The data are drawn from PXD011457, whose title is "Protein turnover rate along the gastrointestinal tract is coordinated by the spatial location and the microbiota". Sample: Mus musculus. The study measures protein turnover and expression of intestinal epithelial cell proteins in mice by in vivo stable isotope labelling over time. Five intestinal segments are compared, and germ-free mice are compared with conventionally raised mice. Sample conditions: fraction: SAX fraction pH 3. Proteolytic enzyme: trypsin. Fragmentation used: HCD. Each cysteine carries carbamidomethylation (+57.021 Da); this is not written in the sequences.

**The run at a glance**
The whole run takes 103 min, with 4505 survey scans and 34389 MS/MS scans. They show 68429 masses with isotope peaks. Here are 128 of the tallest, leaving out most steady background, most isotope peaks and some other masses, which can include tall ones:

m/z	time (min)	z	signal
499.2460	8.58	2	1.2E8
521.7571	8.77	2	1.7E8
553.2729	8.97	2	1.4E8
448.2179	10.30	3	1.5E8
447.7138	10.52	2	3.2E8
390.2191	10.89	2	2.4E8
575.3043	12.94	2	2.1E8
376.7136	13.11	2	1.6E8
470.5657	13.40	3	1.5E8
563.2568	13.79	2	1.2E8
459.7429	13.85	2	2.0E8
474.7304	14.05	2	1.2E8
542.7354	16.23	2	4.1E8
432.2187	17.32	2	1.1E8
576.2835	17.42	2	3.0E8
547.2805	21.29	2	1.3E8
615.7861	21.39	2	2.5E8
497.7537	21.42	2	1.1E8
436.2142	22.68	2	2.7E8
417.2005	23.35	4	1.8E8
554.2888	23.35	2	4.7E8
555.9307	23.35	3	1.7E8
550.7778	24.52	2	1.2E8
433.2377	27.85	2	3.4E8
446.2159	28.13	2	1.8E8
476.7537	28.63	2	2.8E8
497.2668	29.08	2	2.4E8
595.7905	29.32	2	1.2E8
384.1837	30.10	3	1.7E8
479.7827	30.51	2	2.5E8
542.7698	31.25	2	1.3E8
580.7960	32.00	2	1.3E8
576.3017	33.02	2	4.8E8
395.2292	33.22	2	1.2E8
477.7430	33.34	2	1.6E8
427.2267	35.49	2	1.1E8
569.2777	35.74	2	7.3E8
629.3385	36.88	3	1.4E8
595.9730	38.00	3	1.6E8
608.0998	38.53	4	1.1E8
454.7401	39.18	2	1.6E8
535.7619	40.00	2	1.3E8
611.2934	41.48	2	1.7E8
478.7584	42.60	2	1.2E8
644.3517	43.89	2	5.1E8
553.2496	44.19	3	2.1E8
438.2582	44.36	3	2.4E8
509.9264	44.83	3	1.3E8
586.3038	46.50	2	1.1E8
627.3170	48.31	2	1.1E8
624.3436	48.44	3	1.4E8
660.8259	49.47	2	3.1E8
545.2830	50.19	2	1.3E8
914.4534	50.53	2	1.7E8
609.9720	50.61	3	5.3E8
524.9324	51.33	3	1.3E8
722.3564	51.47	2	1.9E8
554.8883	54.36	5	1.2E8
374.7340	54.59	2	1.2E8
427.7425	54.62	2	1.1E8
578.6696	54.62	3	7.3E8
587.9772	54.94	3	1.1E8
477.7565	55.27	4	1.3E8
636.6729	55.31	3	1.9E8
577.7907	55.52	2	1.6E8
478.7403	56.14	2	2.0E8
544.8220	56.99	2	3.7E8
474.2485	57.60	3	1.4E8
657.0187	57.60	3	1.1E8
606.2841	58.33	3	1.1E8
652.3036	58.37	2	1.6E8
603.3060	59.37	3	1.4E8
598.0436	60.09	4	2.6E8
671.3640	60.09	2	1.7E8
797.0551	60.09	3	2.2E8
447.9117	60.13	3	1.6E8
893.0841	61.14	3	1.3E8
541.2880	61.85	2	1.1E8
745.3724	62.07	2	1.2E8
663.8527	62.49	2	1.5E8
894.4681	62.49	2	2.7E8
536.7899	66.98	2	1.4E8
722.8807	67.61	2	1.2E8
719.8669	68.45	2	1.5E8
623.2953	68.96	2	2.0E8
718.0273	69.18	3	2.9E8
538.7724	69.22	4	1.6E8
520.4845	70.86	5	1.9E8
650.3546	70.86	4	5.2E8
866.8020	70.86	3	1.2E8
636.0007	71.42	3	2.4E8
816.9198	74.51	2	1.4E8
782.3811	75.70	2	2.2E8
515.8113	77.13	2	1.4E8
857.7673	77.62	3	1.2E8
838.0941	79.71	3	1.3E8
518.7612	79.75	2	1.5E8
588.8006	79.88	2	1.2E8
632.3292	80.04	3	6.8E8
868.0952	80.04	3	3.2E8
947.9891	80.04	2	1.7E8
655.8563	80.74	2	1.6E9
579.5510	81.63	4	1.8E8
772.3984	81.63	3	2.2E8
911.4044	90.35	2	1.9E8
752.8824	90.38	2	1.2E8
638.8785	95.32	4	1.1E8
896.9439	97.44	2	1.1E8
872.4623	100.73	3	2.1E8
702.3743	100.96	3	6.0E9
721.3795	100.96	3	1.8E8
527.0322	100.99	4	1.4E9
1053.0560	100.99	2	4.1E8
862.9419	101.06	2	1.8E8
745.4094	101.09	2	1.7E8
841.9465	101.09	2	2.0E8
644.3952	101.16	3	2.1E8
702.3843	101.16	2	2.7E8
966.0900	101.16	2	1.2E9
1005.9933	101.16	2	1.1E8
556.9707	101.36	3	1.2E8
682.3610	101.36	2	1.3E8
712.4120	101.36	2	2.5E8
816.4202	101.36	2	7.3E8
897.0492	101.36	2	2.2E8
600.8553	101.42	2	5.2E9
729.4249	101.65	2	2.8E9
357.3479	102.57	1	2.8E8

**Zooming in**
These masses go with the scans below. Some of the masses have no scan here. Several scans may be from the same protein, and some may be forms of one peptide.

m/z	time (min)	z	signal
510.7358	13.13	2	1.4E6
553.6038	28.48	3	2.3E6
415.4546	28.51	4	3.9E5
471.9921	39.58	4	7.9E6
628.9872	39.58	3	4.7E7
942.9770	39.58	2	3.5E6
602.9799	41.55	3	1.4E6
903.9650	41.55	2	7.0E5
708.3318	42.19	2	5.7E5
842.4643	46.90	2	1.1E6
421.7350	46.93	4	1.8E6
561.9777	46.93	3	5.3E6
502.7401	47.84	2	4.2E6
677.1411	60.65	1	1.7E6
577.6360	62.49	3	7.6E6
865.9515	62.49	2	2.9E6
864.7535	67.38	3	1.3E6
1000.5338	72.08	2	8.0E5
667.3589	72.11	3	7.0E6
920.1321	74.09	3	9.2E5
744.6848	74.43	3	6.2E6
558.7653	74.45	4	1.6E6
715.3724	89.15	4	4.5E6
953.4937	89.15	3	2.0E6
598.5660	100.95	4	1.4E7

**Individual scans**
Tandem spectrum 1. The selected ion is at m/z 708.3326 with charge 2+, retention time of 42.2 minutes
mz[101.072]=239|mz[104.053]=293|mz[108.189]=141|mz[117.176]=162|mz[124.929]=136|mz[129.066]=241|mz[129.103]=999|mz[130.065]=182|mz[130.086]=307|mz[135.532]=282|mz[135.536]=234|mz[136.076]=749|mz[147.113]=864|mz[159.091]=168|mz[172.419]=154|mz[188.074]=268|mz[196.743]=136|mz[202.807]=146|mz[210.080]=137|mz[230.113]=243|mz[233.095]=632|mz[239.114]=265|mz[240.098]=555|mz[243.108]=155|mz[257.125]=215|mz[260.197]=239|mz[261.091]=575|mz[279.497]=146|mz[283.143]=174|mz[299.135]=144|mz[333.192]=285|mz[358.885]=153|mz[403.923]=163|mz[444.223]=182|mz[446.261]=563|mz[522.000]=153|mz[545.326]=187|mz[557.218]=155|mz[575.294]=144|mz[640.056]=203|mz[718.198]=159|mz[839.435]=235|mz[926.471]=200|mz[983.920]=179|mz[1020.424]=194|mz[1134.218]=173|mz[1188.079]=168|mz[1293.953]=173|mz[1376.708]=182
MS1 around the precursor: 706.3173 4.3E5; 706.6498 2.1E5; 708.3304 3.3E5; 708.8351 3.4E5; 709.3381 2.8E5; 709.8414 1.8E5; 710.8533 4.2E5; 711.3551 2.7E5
Annotation:
m/z 147.113: y(1) +K
m/z 260.197: y(2) +L
m/z 446.261: y(4) +GE
m/z 545.326: y(5) +V
m/z 839.435: y(7) +MY
m/z 926.471: y(8) +S
m/z 261.091: b(2) +ME
m/z 129.103: y(1)-H2O
m/z 130.086: y(1)-NH3
m/z 233.095: a(2)
m/z 101.072: Q immonium
m/z 104.053: M immonium
m/z 136.076: Y immonium
Putative IDs:
1. METQSMYVGELK, confident, 99%

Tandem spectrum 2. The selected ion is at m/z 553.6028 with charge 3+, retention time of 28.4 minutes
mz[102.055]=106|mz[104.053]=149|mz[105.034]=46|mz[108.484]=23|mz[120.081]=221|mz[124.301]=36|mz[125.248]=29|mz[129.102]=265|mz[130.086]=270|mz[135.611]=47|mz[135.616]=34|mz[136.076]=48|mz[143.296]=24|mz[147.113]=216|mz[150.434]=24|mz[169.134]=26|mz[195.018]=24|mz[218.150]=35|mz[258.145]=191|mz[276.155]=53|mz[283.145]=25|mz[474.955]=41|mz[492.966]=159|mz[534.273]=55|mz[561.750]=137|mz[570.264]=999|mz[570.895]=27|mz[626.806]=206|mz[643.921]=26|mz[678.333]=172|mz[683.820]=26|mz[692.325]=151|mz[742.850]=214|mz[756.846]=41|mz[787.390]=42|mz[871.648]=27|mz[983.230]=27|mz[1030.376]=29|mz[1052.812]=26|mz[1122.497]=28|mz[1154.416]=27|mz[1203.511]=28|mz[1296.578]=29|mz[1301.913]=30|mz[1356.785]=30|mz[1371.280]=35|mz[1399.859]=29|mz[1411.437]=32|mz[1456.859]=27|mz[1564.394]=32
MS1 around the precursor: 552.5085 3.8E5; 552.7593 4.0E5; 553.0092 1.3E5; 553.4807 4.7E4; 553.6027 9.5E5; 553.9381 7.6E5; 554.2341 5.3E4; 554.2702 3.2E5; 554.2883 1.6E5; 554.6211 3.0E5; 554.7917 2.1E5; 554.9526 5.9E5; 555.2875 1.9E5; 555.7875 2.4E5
Annotation:
m/z 147.113: y(1) +K
m/z 276.155: y(2) +E
m/z 692.325: y(6)
m/z 570.264: b(9)^2
m/z 626.806: b(10)^2 +L
m/z 756.846: b(12)^2 +ME
m/z 129.102: y(1)-H2O
m/z 130.086: y(1)-NH3
m/z 258.145: y(2)-H2O
m/z 742.850: y(12)-H2O^2
m/z 787.390: b(6)-NH3
m/z 1122.497: b(9)-NH3
m/z 561.750: b(9)-NH3^2
m/z 683.820: b(11)-NH3^2
m/z 102.055: E immonium
m/z 104.053: M immonium
m/z 120.081: F immonium
m/z 136.076: Y immonium
Putative IDs:
1. REQSRFYGDLMEK, probable, 90%

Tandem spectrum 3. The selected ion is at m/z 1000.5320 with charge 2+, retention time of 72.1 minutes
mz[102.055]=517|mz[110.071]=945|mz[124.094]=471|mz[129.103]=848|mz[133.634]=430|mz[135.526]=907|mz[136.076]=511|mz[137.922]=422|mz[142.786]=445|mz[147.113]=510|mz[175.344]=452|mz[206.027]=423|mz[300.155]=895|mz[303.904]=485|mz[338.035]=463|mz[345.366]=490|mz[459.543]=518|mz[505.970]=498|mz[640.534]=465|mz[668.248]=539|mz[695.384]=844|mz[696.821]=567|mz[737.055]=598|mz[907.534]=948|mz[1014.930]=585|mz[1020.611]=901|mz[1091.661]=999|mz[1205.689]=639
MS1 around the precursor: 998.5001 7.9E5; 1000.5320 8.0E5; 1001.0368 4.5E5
Annotation:
m/z 147.113: y(1) +K
m/z 695.384: y(5)
m/z 907.534: y(7) +LV
m/z 1020.611: y(8) +I
m/z 1091.661: y(9) +A
m/z 1205.689: y(10) +N
m/z 300.155: b(3) +LGE
m/z 129.103: y(1)-H2O
m/z 102.055: E immonium
m/z 136.076: Y immonium
Putative IDs:
1. LGEYGFQNAILVRYTQK, probable, 90%

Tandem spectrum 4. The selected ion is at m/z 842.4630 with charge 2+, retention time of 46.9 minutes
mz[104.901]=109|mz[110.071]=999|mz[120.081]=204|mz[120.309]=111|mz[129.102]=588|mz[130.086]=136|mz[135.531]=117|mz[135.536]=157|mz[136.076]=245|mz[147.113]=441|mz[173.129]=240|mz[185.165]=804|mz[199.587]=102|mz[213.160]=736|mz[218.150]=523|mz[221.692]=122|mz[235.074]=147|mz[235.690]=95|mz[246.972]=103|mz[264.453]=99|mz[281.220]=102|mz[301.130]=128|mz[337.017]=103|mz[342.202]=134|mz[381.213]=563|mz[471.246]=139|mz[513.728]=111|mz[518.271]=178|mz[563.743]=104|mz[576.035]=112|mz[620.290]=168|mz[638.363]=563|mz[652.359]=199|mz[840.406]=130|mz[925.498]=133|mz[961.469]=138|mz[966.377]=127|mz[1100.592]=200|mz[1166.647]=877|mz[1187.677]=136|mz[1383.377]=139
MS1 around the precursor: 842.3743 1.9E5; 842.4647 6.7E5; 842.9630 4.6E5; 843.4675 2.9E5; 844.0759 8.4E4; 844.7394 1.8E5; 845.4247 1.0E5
Annotation:
m/z 147.113: y(1) +K
m/z 218.150: y(2) +A
m/z 381.213: y(3) +Y
m/z 518.271: y(4) +H
m/z 1100.592: y(9)
m/z 213.160: b(2) +VL
m/z 342.202: b(3) +E
m/z 471.246: b(4) +E
m/z 925.498: b(8)
m/z 1166.647: b(10) +LQ
m/z 652.359: b(11)^2 +H
m/z 129.102: y(1)-H2O
m/z 130.086: y(1)-NH3
m/z 185.165: a(2)
m/z 301.130: HY internal
m/z 110.071: H immonium
m/z 136.076: Y immonium
Putative IDs:
1. VLEELGQRLQHYAK, confident, 99%

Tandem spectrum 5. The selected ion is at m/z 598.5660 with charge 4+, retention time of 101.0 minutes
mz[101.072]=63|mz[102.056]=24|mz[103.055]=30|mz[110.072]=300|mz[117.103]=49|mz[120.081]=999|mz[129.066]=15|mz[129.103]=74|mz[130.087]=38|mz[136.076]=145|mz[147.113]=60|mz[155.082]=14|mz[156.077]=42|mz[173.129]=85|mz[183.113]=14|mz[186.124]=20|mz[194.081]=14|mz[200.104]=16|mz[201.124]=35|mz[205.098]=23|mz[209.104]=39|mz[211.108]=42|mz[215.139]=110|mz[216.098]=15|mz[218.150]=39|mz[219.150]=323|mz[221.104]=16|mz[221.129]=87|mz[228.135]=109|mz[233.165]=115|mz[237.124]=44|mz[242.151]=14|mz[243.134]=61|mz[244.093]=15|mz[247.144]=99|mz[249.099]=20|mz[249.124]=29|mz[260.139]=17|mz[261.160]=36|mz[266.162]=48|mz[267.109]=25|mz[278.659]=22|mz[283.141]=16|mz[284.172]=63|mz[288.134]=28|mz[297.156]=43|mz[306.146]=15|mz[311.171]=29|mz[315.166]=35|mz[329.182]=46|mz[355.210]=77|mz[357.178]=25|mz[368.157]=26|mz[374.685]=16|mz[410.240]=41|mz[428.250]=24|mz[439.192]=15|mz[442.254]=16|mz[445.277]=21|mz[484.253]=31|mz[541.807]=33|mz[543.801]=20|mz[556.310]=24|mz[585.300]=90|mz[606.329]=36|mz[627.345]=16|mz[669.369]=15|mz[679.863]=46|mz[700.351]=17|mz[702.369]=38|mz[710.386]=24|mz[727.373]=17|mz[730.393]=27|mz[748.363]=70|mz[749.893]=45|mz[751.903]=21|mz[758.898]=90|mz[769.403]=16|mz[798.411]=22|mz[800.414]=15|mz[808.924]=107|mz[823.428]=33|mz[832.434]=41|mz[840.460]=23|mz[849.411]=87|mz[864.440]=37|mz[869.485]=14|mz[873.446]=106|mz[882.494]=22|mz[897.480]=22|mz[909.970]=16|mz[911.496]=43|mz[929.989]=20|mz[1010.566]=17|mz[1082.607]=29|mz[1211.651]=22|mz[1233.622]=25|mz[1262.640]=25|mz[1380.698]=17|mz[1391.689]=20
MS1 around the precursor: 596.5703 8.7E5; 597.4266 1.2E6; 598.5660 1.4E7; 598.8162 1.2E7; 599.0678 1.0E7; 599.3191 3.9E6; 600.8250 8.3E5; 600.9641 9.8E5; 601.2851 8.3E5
Annotation:
m/z 147.113: y(1) +K
m/z 284.172: y(2) +H
m/z 769.403: y(6)
m/z 882.494: y(7) +L
m/z 1082.607: y(9) +SL
m/z 541.807: y(9)^2
m/z 1211.651: y(10) +E
m/z 606.329: y(10)^2
m/z 679.863: y(11)^2 +F
m/z 730.393: y(12)^2 +T
m/z 758.898: y(13)^2 +G
m/z 832.434: y(14)^2 +F
m/z 228.135: b(2) +VQ
m/z 315.166: b(3) +S
m/z 428.250: b(4) +L
m/z 556.310: b(5) +Q
m/z 627.345: b(6) +A
m/z 129.103: y(1)-H2O
m/z 130.087: y(1)-NH3
m/z 266.162: y(2)-H2O
m/z 749.893: y(13)-H2O^2
m/z 823.428: y(14)-H2O^2
m/z 909.970: y(16)-NH3^2
m/z 211.108: b(2)-NH3
m/z 297.156: b(3)-H2O
m/z 410.240: b(4)-H2O
m/z 710.386: b(7)-H2O
m/z 173.129: SL-CO internal
m/z 183.113: SL-H2O internal
m/z 200.104: QA internal
m/z 201.124: SL internal
m/z 205.098: FG internal
m/z 216.098: QS internal
m/z 221.129: TF-CO internal
m/z 242.151: LQ internal
m/z 249.124: TF internal
m/z 288.134: TFG-H2O internal
m/z 306.146: TFG internal
m/z 311.171: QSL-H2O internal
m/z 329.182: QSL internal
m/z 101.072: Q immonium
m/z 102.056: E immonium
m/z 110.072: H immonium
m/z 120.081: F immonium
Putative IDs:
1. VQSLQATFGTFESLLRNSQHK, confident, 99%

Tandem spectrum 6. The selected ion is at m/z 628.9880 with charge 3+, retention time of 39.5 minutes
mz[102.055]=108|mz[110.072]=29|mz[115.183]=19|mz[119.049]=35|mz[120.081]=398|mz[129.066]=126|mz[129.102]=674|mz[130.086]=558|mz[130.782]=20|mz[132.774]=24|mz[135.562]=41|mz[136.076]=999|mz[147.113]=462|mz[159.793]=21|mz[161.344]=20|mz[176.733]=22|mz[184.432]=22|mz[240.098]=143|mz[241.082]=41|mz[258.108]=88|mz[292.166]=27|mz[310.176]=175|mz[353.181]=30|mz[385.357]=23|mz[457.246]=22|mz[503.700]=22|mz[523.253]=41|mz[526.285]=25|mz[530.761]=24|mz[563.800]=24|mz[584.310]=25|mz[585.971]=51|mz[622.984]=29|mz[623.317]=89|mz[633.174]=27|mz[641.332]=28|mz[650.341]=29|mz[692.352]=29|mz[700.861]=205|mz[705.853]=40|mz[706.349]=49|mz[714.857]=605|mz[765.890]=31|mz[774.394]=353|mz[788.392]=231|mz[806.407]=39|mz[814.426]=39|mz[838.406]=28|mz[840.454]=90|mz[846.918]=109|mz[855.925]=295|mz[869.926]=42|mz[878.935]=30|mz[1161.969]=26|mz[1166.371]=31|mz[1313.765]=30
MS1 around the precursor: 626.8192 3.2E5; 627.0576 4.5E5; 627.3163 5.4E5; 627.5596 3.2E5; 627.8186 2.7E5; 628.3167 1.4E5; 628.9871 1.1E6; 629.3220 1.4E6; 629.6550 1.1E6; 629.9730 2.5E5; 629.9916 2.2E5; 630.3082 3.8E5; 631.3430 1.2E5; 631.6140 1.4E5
Annotation:
m/z 147.113: y(1) +K
m/z 310.176: y(2) +Y
m/z 457.246: y(3) +F
m/z 523.253: y(8)^2
m/z 814.426: y(13)^2
m/z 585.971: y(14)^3 +Q
m/z 258.108: b(2) +EQ
m/z 840.454: b(7)
m/z 650.341: b(11)^2
m/z 714.857: b(12)^2 +E
m/z 788.392: b(13)^2 +F
m/z 869.926: b(14)^2 +Y
m/z 129.102: y(1)-H2O
m/z 130.086: y(1)-NH3
m/z 292.166: y(2)-H2O
m/z 240.098: b(2)-H2O
m/z 241.082: b(2)-NH3
m/z 353.181: b(3)-H2O
m/z 641.332: b(11)-H2O^2
m/z 705.853: b(12)-H2O^2
m/z 706.349: b(12)-NH3^2
m/z 102.055: a(1)
m/z 622.984: precursor-H2O^3
m/z 623.317: precursor-NH3^3
m/z 120.081: F immonium
m/z 136.076: Y immonium
Putative IDs:
1. EQLARLEERSSEFYK, probable, 90%

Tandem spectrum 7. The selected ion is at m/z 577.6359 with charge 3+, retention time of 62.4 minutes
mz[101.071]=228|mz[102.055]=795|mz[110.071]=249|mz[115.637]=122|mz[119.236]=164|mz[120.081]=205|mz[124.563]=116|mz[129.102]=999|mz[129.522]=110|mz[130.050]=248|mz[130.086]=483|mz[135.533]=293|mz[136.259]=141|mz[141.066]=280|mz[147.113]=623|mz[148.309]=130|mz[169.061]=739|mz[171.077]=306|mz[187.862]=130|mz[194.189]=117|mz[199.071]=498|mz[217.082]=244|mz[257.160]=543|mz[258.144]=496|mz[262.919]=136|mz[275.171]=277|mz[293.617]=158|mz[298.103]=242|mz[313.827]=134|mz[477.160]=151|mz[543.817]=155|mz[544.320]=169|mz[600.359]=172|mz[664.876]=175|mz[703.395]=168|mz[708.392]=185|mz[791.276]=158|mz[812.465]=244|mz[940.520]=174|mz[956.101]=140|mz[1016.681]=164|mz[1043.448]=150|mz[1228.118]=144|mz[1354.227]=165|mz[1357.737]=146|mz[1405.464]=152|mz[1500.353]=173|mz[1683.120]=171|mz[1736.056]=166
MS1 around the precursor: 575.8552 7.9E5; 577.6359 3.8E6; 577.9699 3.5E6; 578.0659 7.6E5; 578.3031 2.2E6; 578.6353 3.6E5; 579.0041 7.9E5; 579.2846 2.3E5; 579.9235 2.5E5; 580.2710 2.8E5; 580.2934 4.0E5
Annotation:
m/z 147.113: y(1) +K
m/z 275.171: y(2) +Q
m/z 703.395: y(6)
m/z 543.817: y(9)^2 +NRI
m/z 600.359: y(10)^2 +L
m/z 664.876: y(11)^2 +E
m/z 708.392: y(12)^2 +S
m/z 129.102: y(1)-H2O
m/z 130.086: y(1)-NH3
m/z 257.160: y(2)-H2O
m/z 258.144: y(2)-NH3
m/z 169.061: b(2)-H2O
m/z 298.103: b(3)-H2O
m/z 102.055: a(1)
m/z 101.071: Q immonium
m/z 544.320: y(9)^2+i
Putative IDs:
1. EGESELNRISEVLQK, confident, 99%

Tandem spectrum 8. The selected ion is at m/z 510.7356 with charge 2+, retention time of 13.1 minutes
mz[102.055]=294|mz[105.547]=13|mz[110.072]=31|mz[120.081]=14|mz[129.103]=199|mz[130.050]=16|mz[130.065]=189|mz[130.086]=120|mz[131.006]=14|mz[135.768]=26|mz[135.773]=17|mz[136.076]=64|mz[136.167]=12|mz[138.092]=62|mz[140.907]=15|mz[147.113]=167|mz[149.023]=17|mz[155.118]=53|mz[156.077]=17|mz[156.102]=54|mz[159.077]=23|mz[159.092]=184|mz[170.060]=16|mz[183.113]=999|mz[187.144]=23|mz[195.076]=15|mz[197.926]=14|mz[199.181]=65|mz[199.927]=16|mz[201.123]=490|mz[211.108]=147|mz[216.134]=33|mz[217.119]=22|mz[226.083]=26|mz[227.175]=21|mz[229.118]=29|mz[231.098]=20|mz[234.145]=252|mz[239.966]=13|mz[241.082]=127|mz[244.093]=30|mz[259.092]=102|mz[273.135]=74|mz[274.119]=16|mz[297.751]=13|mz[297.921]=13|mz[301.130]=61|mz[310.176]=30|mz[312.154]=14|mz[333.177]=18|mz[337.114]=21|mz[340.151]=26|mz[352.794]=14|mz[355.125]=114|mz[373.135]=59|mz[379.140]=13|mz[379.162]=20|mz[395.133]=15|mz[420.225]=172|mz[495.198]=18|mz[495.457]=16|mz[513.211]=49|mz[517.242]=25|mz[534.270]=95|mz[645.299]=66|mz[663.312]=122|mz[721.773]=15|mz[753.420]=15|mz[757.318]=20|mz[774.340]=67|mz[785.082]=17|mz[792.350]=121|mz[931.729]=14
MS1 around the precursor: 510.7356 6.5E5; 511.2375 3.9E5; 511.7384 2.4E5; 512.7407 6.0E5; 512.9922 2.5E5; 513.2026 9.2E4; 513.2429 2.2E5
Annotation:
m/z 147.113: y(1) +K
m/z 234.145: y(2) +S
m/z 420.225: y(3) +W
m/z 534.270: y(4) +N
m/z 663.312: y(5) +E
m/z 792.350: y(6) +E
m/z 229.118: b(2) +EV
m/z 129.103: y(1)-H2O
m/z 130.086: y(1)-NH3
m/z 216.134: y(2)-H2O
m/z 217.119: y(2)-NH3
m/z 517.242: y(4)-NH3
m/z 645.299: y(5)-H2O
m/z 774.340: y(6)-H2O
m/z 211.108: b(2)-H2O
m/z 340.151: b(3)-H2O
m/z 102.055: a(1)
m/z 201.123: a(2)
m/z 226.083: EN-H2O internal
m/z 231.098: EE-CO internal
m/z 241.082: EE-H2O internal
m/z 244.093: EN internal
m/z 259.092: EE internal
m/z 273.135: NW-CO internal
m/z 274.119: WS internal
m/z 301.130: NW internal
m/z 355.125: EEN-H2O internal
m/z 373.135: EEN internal
m/z 159.092: W immonium
Putative IDs:
1. EVEENWSK, confident, 99%

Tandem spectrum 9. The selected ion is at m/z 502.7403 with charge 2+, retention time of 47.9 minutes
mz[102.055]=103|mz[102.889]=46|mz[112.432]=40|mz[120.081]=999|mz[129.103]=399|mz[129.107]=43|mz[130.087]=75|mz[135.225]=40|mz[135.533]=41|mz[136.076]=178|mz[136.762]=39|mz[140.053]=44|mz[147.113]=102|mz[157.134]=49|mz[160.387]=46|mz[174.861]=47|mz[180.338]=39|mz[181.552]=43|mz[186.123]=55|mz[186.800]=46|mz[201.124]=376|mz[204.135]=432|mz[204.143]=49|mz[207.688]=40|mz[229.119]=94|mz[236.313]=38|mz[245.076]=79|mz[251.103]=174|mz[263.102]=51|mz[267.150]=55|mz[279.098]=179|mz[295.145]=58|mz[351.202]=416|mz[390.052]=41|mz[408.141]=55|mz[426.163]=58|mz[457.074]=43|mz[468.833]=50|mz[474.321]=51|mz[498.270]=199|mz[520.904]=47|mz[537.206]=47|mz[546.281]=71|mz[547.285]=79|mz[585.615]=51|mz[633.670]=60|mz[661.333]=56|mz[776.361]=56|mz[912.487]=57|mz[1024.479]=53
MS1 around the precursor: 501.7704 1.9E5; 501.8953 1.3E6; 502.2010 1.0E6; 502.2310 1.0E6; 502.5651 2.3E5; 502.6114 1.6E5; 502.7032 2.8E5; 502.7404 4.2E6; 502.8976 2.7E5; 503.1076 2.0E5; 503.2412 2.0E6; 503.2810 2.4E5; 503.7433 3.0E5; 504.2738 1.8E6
Annotation:
m/z 147.113: y(1) +K
m/z 204.135: y(2) +G
m/z 351.202: y(3) +F
m/z 498.270: y(4) +F
m/z 661.333: y(5) +Y
m/z 776.361: y(6) +D
m/z 229.119: b(2) +VE
m/z 129.103: y(1)-H2O
m/z 130.087: y(1)-NH3
m/z 186.123: y(2)-H2O
m/z 201.124: a(2)
m/z 245.076: ED internal
m/z 251.103: DY-CO internal
m/z 267.150: FF-CO internal
m/z 279.098: DY internal
m/z 295.145: FF internal
m/z 408.141: EDY internal
m/z 426.163: DYF internal
m/z 102.055: E immonium
m/z 120.081: F immonium
m/z 136.076: Y immonium
Putative IDs:
1. VEDYFFGK, confident, 99%

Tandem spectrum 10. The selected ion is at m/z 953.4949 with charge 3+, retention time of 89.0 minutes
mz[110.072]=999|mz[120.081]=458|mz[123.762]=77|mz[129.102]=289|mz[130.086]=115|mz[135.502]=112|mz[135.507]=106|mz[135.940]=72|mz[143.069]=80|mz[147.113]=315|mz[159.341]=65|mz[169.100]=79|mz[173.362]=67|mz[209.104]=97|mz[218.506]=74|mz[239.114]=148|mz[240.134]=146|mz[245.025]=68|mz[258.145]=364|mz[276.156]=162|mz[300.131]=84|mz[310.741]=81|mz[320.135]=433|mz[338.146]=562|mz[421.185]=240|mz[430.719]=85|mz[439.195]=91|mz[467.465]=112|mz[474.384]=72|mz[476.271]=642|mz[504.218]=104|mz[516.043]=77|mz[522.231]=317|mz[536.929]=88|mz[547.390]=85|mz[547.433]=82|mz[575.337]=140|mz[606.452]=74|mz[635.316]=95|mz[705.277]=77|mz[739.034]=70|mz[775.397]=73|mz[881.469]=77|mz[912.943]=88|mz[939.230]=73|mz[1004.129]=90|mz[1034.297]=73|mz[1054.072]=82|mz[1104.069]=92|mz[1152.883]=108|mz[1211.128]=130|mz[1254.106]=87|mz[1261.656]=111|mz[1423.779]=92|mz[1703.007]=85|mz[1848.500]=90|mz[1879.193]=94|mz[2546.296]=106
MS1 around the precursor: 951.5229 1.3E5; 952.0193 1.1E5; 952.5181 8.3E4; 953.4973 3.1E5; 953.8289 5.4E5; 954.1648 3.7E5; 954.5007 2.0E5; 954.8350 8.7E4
Annotation:
m/z 147.113: y(1) +K
m/z 276.156: y(2) +E
m/z 476.271: y(4) +SI
m/z 575.337: y(5) +V
m/z 338.146: b(3) +EAH
m/z 439.195: b(4) +T
m/z 912.943: b(17)^2
m/z 129.102: y(1)-H2O
m/z 130.086: y(1)-NH3
m/z 258.145: y(2)-H2O
m/z 320.135: b(3)-H2O
m/z 421.185: b(4)-H2O
m/z 522.231: b(5)-H2O
m/z 635.316: b(6)-H2O
m/z 209.104: AH internal
m/z 239.114: HT internal
m/z 300.131: NNA internal
m/z 110.072: H immonium
m/z 120.081: F immonium
Putative IDs:
1. EAHTTISSNDRASLINNAFQLVSIEK, probable, 90%

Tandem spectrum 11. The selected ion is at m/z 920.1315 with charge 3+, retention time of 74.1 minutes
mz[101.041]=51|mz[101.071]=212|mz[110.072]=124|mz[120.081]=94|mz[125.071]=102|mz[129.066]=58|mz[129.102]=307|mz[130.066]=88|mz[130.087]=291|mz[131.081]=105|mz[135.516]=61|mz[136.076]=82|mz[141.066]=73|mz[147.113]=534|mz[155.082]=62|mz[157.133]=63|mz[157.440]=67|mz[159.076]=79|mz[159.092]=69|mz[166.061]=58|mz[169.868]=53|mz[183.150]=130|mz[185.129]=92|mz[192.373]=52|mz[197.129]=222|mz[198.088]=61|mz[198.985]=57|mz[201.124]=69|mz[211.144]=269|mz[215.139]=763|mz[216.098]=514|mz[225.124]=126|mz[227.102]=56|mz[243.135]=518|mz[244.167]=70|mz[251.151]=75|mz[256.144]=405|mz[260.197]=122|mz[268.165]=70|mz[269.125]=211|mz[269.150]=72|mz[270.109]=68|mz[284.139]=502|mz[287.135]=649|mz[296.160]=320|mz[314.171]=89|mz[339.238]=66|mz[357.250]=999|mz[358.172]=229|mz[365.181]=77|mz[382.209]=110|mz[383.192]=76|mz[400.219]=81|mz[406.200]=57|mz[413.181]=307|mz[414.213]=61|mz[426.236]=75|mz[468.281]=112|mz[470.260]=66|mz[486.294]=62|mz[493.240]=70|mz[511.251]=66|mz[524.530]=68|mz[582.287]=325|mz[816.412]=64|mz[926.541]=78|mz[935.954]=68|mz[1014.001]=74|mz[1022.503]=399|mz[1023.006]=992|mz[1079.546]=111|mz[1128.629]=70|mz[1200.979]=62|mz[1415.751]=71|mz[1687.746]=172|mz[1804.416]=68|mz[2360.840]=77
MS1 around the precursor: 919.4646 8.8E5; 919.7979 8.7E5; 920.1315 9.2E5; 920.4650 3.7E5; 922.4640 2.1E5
Annotation:
m/z 147.113: y(1) +K
m/z 260.197: y(2) +L
m/z 357.250: y(3) +P
m/z 486.294: y(4) +E
m/z 926.541: y(8)
m/z 1128.629: y(10) +TT
m/z 1415.751: y(13) +SAE
m/z 816.412: y(15)^2 +SE
m/z 243.135: b(2) +EL
m/z 314.171: b(3) +A
m/z 129.102: y(1)-H2O
m/z 130.087: y(1)-NH3
m/z 339.238: y(3)-H2O
m/z 468.281: y(4)-H2O
m/z 225.124: b(2)-H2O
m/z 296.160: b(3)-H2O
m/z 383.192: b(4)-H2O
m/z 511.251: b(5)-H2O
m/z 582.287: b(6)-H2O
m/z 215.139: a(2)
m/z 269.125: ASQ-H2O internal
m/z 287.135: ASQ internal
m/z 358.172: ASQA internal
m/z 400.219: LASQ internal
m/z 413.181: PWE internal
m/z 101.071: Q immonium
m/z 159.092: W immonium
Putative IDs:
1. ELASQALPWESESAETTGRNLEPLK with an M+2 precursor, probable, 90%

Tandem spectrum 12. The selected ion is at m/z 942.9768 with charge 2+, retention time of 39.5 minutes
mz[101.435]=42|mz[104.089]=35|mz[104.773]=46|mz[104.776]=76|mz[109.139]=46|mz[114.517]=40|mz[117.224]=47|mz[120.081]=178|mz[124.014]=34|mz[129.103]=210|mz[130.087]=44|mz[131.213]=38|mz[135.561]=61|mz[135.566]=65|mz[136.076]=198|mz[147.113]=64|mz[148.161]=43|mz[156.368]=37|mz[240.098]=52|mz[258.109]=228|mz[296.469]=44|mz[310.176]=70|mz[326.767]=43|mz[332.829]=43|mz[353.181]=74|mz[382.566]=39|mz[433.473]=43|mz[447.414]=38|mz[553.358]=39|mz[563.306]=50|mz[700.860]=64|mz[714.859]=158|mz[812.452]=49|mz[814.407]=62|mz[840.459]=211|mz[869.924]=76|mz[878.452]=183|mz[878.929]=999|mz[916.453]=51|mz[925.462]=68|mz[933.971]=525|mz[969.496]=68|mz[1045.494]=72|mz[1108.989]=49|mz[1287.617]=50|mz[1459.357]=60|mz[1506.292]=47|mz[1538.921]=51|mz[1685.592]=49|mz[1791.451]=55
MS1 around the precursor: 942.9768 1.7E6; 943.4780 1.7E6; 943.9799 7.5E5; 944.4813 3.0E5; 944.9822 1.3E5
The same neutral mass as scan 6, at another charge and at about the same time. Recurring here: scan 6's b(2), b(7), b(12)^2, b(14)^2, y(1) and y(2).
Annotation:
m/z 147.113: y(1) +K
m/z 310.176: y(2) +Y
m/z 916.453: y(7)
m/z 1045.494: y(8) +E
m/z 1287.617: y(10) +LE
m/z 878.452: y(14)^2
m/z 258.109: b(2) +EQ
m/z 840.459: b(7)
m/z 969.496: b(8) +E
m/z 563.306: b(9)^2 +R
m/z 714.859: b(12)^2 +SSE
m/z 869.924: b(14)^2 +FY
m/z 129.103: y(1)-H2O
m/z 130.087: y(1)-NH3
m/z 240.098: b(2)-H2O
m/z 353.181: b(3)-H2O
m/z 933.971: precursor-H2O^2
m/z 120.081: F immonium
m/z 136.076: Y immonium
Putative IDs:
1. EQLARLEERSSEFYK, confident, 99%

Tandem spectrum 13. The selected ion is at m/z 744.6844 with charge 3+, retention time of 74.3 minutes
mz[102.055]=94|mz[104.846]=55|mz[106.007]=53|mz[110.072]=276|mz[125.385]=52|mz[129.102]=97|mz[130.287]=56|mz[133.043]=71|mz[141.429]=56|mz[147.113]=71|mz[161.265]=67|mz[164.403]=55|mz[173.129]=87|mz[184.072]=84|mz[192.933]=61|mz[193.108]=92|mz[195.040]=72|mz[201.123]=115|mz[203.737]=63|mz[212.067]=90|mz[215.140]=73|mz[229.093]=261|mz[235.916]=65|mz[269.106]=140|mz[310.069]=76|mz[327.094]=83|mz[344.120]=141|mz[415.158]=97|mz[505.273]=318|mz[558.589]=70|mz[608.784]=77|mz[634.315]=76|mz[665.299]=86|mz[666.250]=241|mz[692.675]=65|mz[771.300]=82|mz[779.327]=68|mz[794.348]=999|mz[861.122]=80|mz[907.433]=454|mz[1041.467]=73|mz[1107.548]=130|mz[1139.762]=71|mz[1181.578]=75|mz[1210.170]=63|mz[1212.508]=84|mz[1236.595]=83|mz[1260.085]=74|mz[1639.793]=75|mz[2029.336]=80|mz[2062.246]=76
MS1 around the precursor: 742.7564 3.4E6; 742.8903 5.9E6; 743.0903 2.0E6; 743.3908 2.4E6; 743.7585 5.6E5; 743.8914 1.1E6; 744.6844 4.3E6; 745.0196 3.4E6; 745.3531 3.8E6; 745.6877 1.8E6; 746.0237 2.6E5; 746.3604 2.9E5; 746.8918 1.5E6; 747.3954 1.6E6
Annotation:
m/z 147.113: y(1) +K
m/z 505.273: y(4) +SRD
m/z 634.315: y(5) +E
m/z 794.348: y(6) +C
m/z 907.433: y(7) +I
m/z 1107.548: y(9) +SL
m/z 1236.595: y(10) +E
m/z 229.093: b(2) +NN
m/z 344.120: b(3) +D
m/z 415.158: b(4) +A
m/z 665.299: b(6) +LH
m/z 129.102: y(1)-H2O
m/z 212.067: b(2)-NH3
m/z 327.094: b(3)-NH3
m/z 173.129: SL-CO internal
m/z 201.123: SL internal
m/z 269.106: HM internal
m/z 102.055: E immonium
m/z 110.072: H immonium
m/z 133.043: C(cam) immonium
Putative IDs:
1. NNDALHMSLESLICESRDK, confident, 99%

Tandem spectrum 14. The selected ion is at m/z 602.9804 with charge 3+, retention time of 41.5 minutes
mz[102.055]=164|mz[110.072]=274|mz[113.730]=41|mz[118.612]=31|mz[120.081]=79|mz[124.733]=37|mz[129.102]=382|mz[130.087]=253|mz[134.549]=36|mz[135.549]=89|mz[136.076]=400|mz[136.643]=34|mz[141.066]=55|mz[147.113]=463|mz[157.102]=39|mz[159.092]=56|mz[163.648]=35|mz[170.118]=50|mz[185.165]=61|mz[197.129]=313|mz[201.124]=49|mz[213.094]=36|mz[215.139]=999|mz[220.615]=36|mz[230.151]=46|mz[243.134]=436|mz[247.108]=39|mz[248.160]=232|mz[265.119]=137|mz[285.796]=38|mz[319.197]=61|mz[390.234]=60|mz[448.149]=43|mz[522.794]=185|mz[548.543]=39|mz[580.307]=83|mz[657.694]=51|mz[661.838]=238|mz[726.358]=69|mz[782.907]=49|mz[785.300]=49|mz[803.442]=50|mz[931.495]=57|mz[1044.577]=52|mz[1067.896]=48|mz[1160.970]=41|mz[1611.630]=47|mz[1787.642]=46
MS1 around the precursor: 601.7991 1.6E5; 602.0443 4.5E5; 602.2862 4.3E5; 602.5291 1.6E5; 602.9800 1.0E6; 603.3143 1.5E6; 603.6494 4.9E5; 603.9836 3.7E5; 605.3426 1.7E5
Annotation:
m/z 147.113: y(1) +K
m/z 248.160: y(2) +T
m/z 319.197: y(3) +A
m/z 390.234: y(4) +A
m/z 803.442: y(7) +QRE
m/z 931.495: y(8) +Q
m/z 1044.577: y(9) +L
m/z 522.794: y(9)^2
m/z 580.307: y(10)^2 +D
m/z 661.838: y(11)^2 +Y
m/z 726.358: y(12)^2 +E
m/z 782.907: y(13)^2 +L
m/z 243.134: b(2) +EL
m/z 129.102: y(1)-H2O
m/z 130.087: y(1)-NH3
m/z 230.151: y(2)-H2O
m/z 102.055: a(1)
m/z 215.139: a(2)
m/z 136.076: Y immonium
Putative IDs:
1. ELLEYDLQQREAATK, confident, 99%

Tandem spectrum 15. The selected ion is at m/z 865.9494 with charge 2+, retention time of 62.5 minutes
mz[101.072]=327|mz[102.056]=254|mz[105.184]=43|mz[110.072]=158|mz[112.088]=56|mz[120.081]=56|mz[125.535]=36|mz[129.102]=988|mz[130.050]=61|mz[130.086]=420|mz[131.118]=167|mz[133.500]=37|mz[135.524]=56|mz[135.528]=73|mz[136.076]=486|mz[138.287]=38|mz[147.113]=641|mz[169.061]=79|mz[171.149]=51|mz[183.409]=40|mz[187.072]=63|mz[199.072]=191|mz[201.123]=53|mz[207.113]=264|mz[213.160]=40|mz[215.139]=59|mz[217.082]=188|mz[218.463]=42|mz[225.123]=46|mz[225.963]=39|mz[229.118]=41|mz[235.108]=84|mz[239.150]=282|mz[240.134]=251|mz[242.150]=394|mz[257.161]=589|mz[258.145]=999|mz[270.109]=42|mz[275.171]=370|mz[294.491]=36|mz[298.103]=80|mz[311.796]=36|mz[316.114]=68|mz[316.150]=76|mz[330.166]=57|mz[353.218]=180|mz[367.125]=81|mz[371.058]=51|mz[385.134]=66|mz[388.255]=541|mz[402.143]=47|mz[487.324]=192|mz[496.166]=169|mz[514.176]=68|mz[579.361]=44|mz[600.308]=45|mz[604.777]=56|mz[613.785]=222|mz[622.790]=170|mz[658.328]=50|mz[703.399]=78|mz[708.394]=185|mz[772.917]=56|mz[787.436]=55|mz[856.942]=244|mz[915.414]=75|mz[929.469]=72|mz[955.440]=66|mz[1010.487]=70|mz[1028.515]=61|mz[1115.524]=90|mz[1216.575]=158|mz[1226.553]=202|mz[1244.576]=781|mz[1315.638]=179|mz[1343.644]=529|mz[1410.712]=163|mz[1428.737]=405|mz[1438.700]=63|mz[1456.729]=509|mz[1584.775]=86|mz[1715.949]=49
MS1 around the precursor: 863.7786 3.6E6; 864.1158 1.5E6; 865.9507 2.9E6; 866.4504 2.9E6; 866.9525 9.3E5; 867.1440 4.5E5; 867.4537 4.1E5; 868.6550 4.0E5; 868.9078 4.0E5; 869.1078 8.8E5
The same neutral mass as scan 7, at another charge and at about the same time. The peaks in common include that scan's y(1), y(2), y(6) and y(12)^2.
Annotation:
m/z 147.113: y(1) +K
m/z 275.171: y(2) +Q
m/z 388.255: y(3) +L
m/z 487.324: y(4) +V
m/z 703.399: y(6) +SE
m/z 708.394: y(12)^2
m/z 772.917: y(13)^2 +E
m/z 187.072: b(2) +EG
m/z 316.114: b(3) +E
m/z 915.414: b(8)
m/z 1115.524: b(10) +IS
m/z 1244.576: b(11) +E
m/z 622.790: b(11)^2
m/z 1343.644: b(12) +V
m/z 1456.729: b(13) +L
m/z 1584.775: b(14) +Q
m/z 129.102: y(1)-H2O
m/z 130.086: y(1)-NH3
m/z 257.161: y(2)-H2O
m/z 258.145: y(2)-NH3
m/z 169.061: b(2)-H2O
m/z 298.103: b(3)-H2O
m/z 385.134: b(4)-H2O
m/z 514.176: b(5)-H2O
m/z 1010.487: b(9)-H2O
m/z 613.785: b(11)-H2O^2
m/z 102.056: a(1)
m/z 1216.575: a(11)
m/z 1428.737: a(13)
m/z 856.942: precursor-H2O^2
m/z 199.072: ES-H2O internal
m/z 201.123: IS internal
m/z 213.160: VL internal
m/z 217.082: ES internal
m/z 229.118: EV internal
m/z 242.150: LQ internal
m/z 316.150: SEV internal
m/z 330.166: SEL internal
m/z 101.072: Q immonium
m/z 112.088: R-NH3 immonium
Putative IDs:
1. EGESELNRISEVLQK, confident, 99%

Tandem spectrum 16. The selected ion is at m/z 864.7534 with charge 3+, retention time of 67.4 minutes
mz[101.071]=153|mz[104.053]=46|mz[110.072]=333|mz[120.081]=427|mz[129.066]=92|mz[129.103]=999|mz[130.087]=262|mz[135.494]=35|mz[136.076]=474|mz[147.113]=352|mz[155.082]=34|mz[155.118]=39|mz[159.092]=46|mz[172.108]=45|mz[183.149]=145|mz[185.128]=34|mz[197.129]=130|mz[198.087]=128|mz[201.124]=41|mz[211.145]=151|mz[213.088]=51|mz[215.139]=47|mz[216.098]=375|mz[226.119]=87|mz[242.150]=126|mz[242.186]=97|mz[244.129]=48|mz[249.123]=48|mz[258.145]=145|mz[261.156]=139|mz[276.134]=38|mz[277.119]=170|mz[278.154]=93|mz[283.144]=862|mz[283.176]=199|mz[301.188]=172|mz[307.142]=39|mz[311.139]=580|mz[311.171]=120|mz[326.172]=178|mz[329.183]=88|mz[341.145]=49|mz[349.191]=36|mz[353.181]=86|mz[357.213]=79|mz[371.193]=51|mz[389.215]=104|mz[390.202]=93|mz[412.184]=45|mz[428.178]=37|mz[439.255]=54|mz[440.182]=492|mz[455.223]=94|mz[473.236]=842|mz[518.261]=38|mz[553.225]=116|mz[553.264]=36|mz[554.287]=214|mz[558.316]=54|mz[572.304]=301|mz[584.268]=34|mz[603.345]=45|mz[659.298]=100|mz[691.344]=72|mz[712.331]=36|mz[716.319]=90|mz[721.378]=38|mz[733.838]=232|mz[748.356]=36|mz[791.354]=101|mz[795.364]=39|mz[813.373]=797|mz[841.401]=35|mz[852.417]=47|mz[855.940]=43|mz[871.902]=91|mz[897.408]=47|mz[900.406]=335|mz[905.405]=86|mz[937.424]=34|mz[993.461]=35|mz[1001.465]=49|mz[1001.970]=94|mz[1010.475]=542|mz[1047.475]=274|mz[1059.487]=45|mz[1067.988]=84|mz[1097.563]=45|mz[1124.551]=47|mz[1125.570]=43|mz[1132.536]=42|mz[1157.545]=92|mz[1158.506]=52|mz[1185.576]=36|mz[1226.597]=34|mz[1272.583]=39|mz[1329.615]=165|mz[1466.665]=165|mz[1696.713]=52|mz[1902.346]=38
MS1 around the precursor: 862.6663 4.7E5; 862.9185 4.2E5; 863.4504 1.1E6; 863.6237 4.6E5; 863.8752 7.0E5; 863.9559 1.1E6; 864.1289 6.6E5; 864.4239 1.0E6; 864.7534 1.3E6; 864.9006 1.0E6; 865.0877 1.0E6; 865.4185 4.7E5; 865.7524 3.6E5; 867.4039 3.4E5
Annotation:
m/z 147.113: y(1) +K
m/z 278.154: y(2) +M
m/z 349.191: y(3) +A
m/z 897.408: y(7)
m/z 1157.545: y(9) +FI
m/z 1272.583: y(10) +D
m/z 1329.615: y(11) +G
m/z 1466.665: y(12) +H
m/z 733.838: y(12)^2
m/z 791.354: y(13)^2 +D
m/z 1696.713: y(14) +D
m/z 905.405: y(15)^2 +L
m/z 1067.988: y(18)^2 +DPL
m/z 129.066: b(2) +AG
m/z 216.098: b(3) +S
m/z 329.183: b(4) +L
m/z 572.304: b(6) +KD
m/z 1125.570: b(11)
m/z 129.103: y(1)-H2O
m/z 130.087: y(1)-NH3
m/z 993.461: y(8)-NH3
m/z 1001.465: y(17)-H2O^2
m/z 1001.970: y(17)-NH3^2
m/z 1059.487: y(18)-NH3^2
m/z 198.087: b(3)-H2O
m/z 311.171: b(4)-H2O
m/z 554.287: b(6)-H2O
m/z 326.172: b(7)-H2O^2
m/z 439.255: b(9)-H2O^2
m/z 101.071: a(2)
m/z 301.188: a(4)
m/z 258.145: GSL internal
m/z 357.213: LKD internal
m/z 691.344: PLLDDH internal
m/z 104.053: M immonium
m/z 110.072: H immonium
m/z 120.081: F immonium
Putative IDs:
1. AGSLKDPLLDDHGDFIRMCTAMK with an M+1 precursor, confident, 99%

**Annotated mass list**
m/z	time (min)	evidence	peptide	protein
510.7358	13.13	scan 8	EVEENWSK	Ubr4
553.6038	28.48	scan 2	REQSRFYGDLMEK	Ddx23
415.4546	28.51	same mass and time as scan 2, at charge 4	REQSRFYGDLMEK	Ddx23
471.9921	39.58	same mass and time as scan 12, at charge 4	EQLARLEERSSEFYK	Chchd3
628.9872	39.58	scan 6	EQLARLEERSSEFYK	Chchd3
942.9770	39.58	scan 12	EQLARLEERSSEFYK	Chchd3
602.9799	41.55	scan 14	ELLEYDLQQREAATK	Ubr4
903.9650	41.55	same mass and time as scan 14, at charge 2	ELLEYDLQQREAATK	Ubr4
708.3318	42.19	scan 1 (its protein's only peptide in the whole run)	METQSMYVGELK	Traf6 (rests on one peptide)
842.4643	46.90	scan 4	VLEELGQRLQHYAK	Hsph1
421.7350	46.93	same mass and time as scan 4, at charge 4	VLEELGQRLQHYAK	Hsph1
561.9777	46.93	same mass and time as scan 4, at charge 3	VLEELGQRLQHYAK	Hsph1
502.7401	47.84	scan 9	VEDYFFGK	Erap1
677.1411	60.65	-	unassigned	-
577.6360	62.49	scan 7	EGESELNRISEVLQK	Ckap4
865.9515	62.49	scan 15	EGESELNRISEVLQK	Ckap4
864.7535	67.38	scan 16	AGSLKDPLLDDHGDFIRMCTAMK with an M+1 precursor	Myo6
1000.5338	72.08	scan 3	LGEYGFQNAILVRYTQK	Alb
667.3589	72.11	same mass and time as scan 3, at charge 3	LGEYGFQNAILVRYTQK	Alb
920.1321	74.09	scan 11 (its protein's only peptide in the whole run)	ELASQALPWESESAETTGRNLEPLK with an M+2 precursor	Scrib (rests on one peptide)
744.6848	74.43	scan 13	NNDALHMSLESLICESRDK	Myo6
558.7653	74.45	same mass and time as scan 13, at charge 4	NNDALHMSLESLICESRDK	Myo6
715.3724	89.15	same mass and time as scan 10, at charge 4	EAHTTISSNDRASLINNAFQLVSIEK	Erap1
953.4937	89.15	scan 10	EAHTTISSNDRASLINNAFQLVSIEK	Erap1
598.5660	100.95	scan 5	VQSLQATFGTFESLLRNSQHK	Ckap4

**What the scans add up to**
- Scans 5, 7 and 15: 2 peptides of Cytoskeleton-associated protein 4 (Ckap4, Q8BMK4). These scans cover residues 141-161 and 171-185 of its 575 residues.
- Scans 8 and 14: 2 peptides of E3 ubiquitin-protein ligase UBR4 (Ubr4, A2AN08). These scans cover residues 913-920 and 3824-3838 of its 5180 residues.
- Scans 9 and 10: 2 peptides of Endoplasmic reticulum aminopeptidase 1 (Erap1, Q9EQH2). These scans cover residues 385-392 and 615-640 of its 930 residues.
- Scans 13 and 16: 2 peptides of Unconventional myosin-VI (Myo6, Q64331). These scans cover residues 303-325 and 597-615 of its 1262 residues.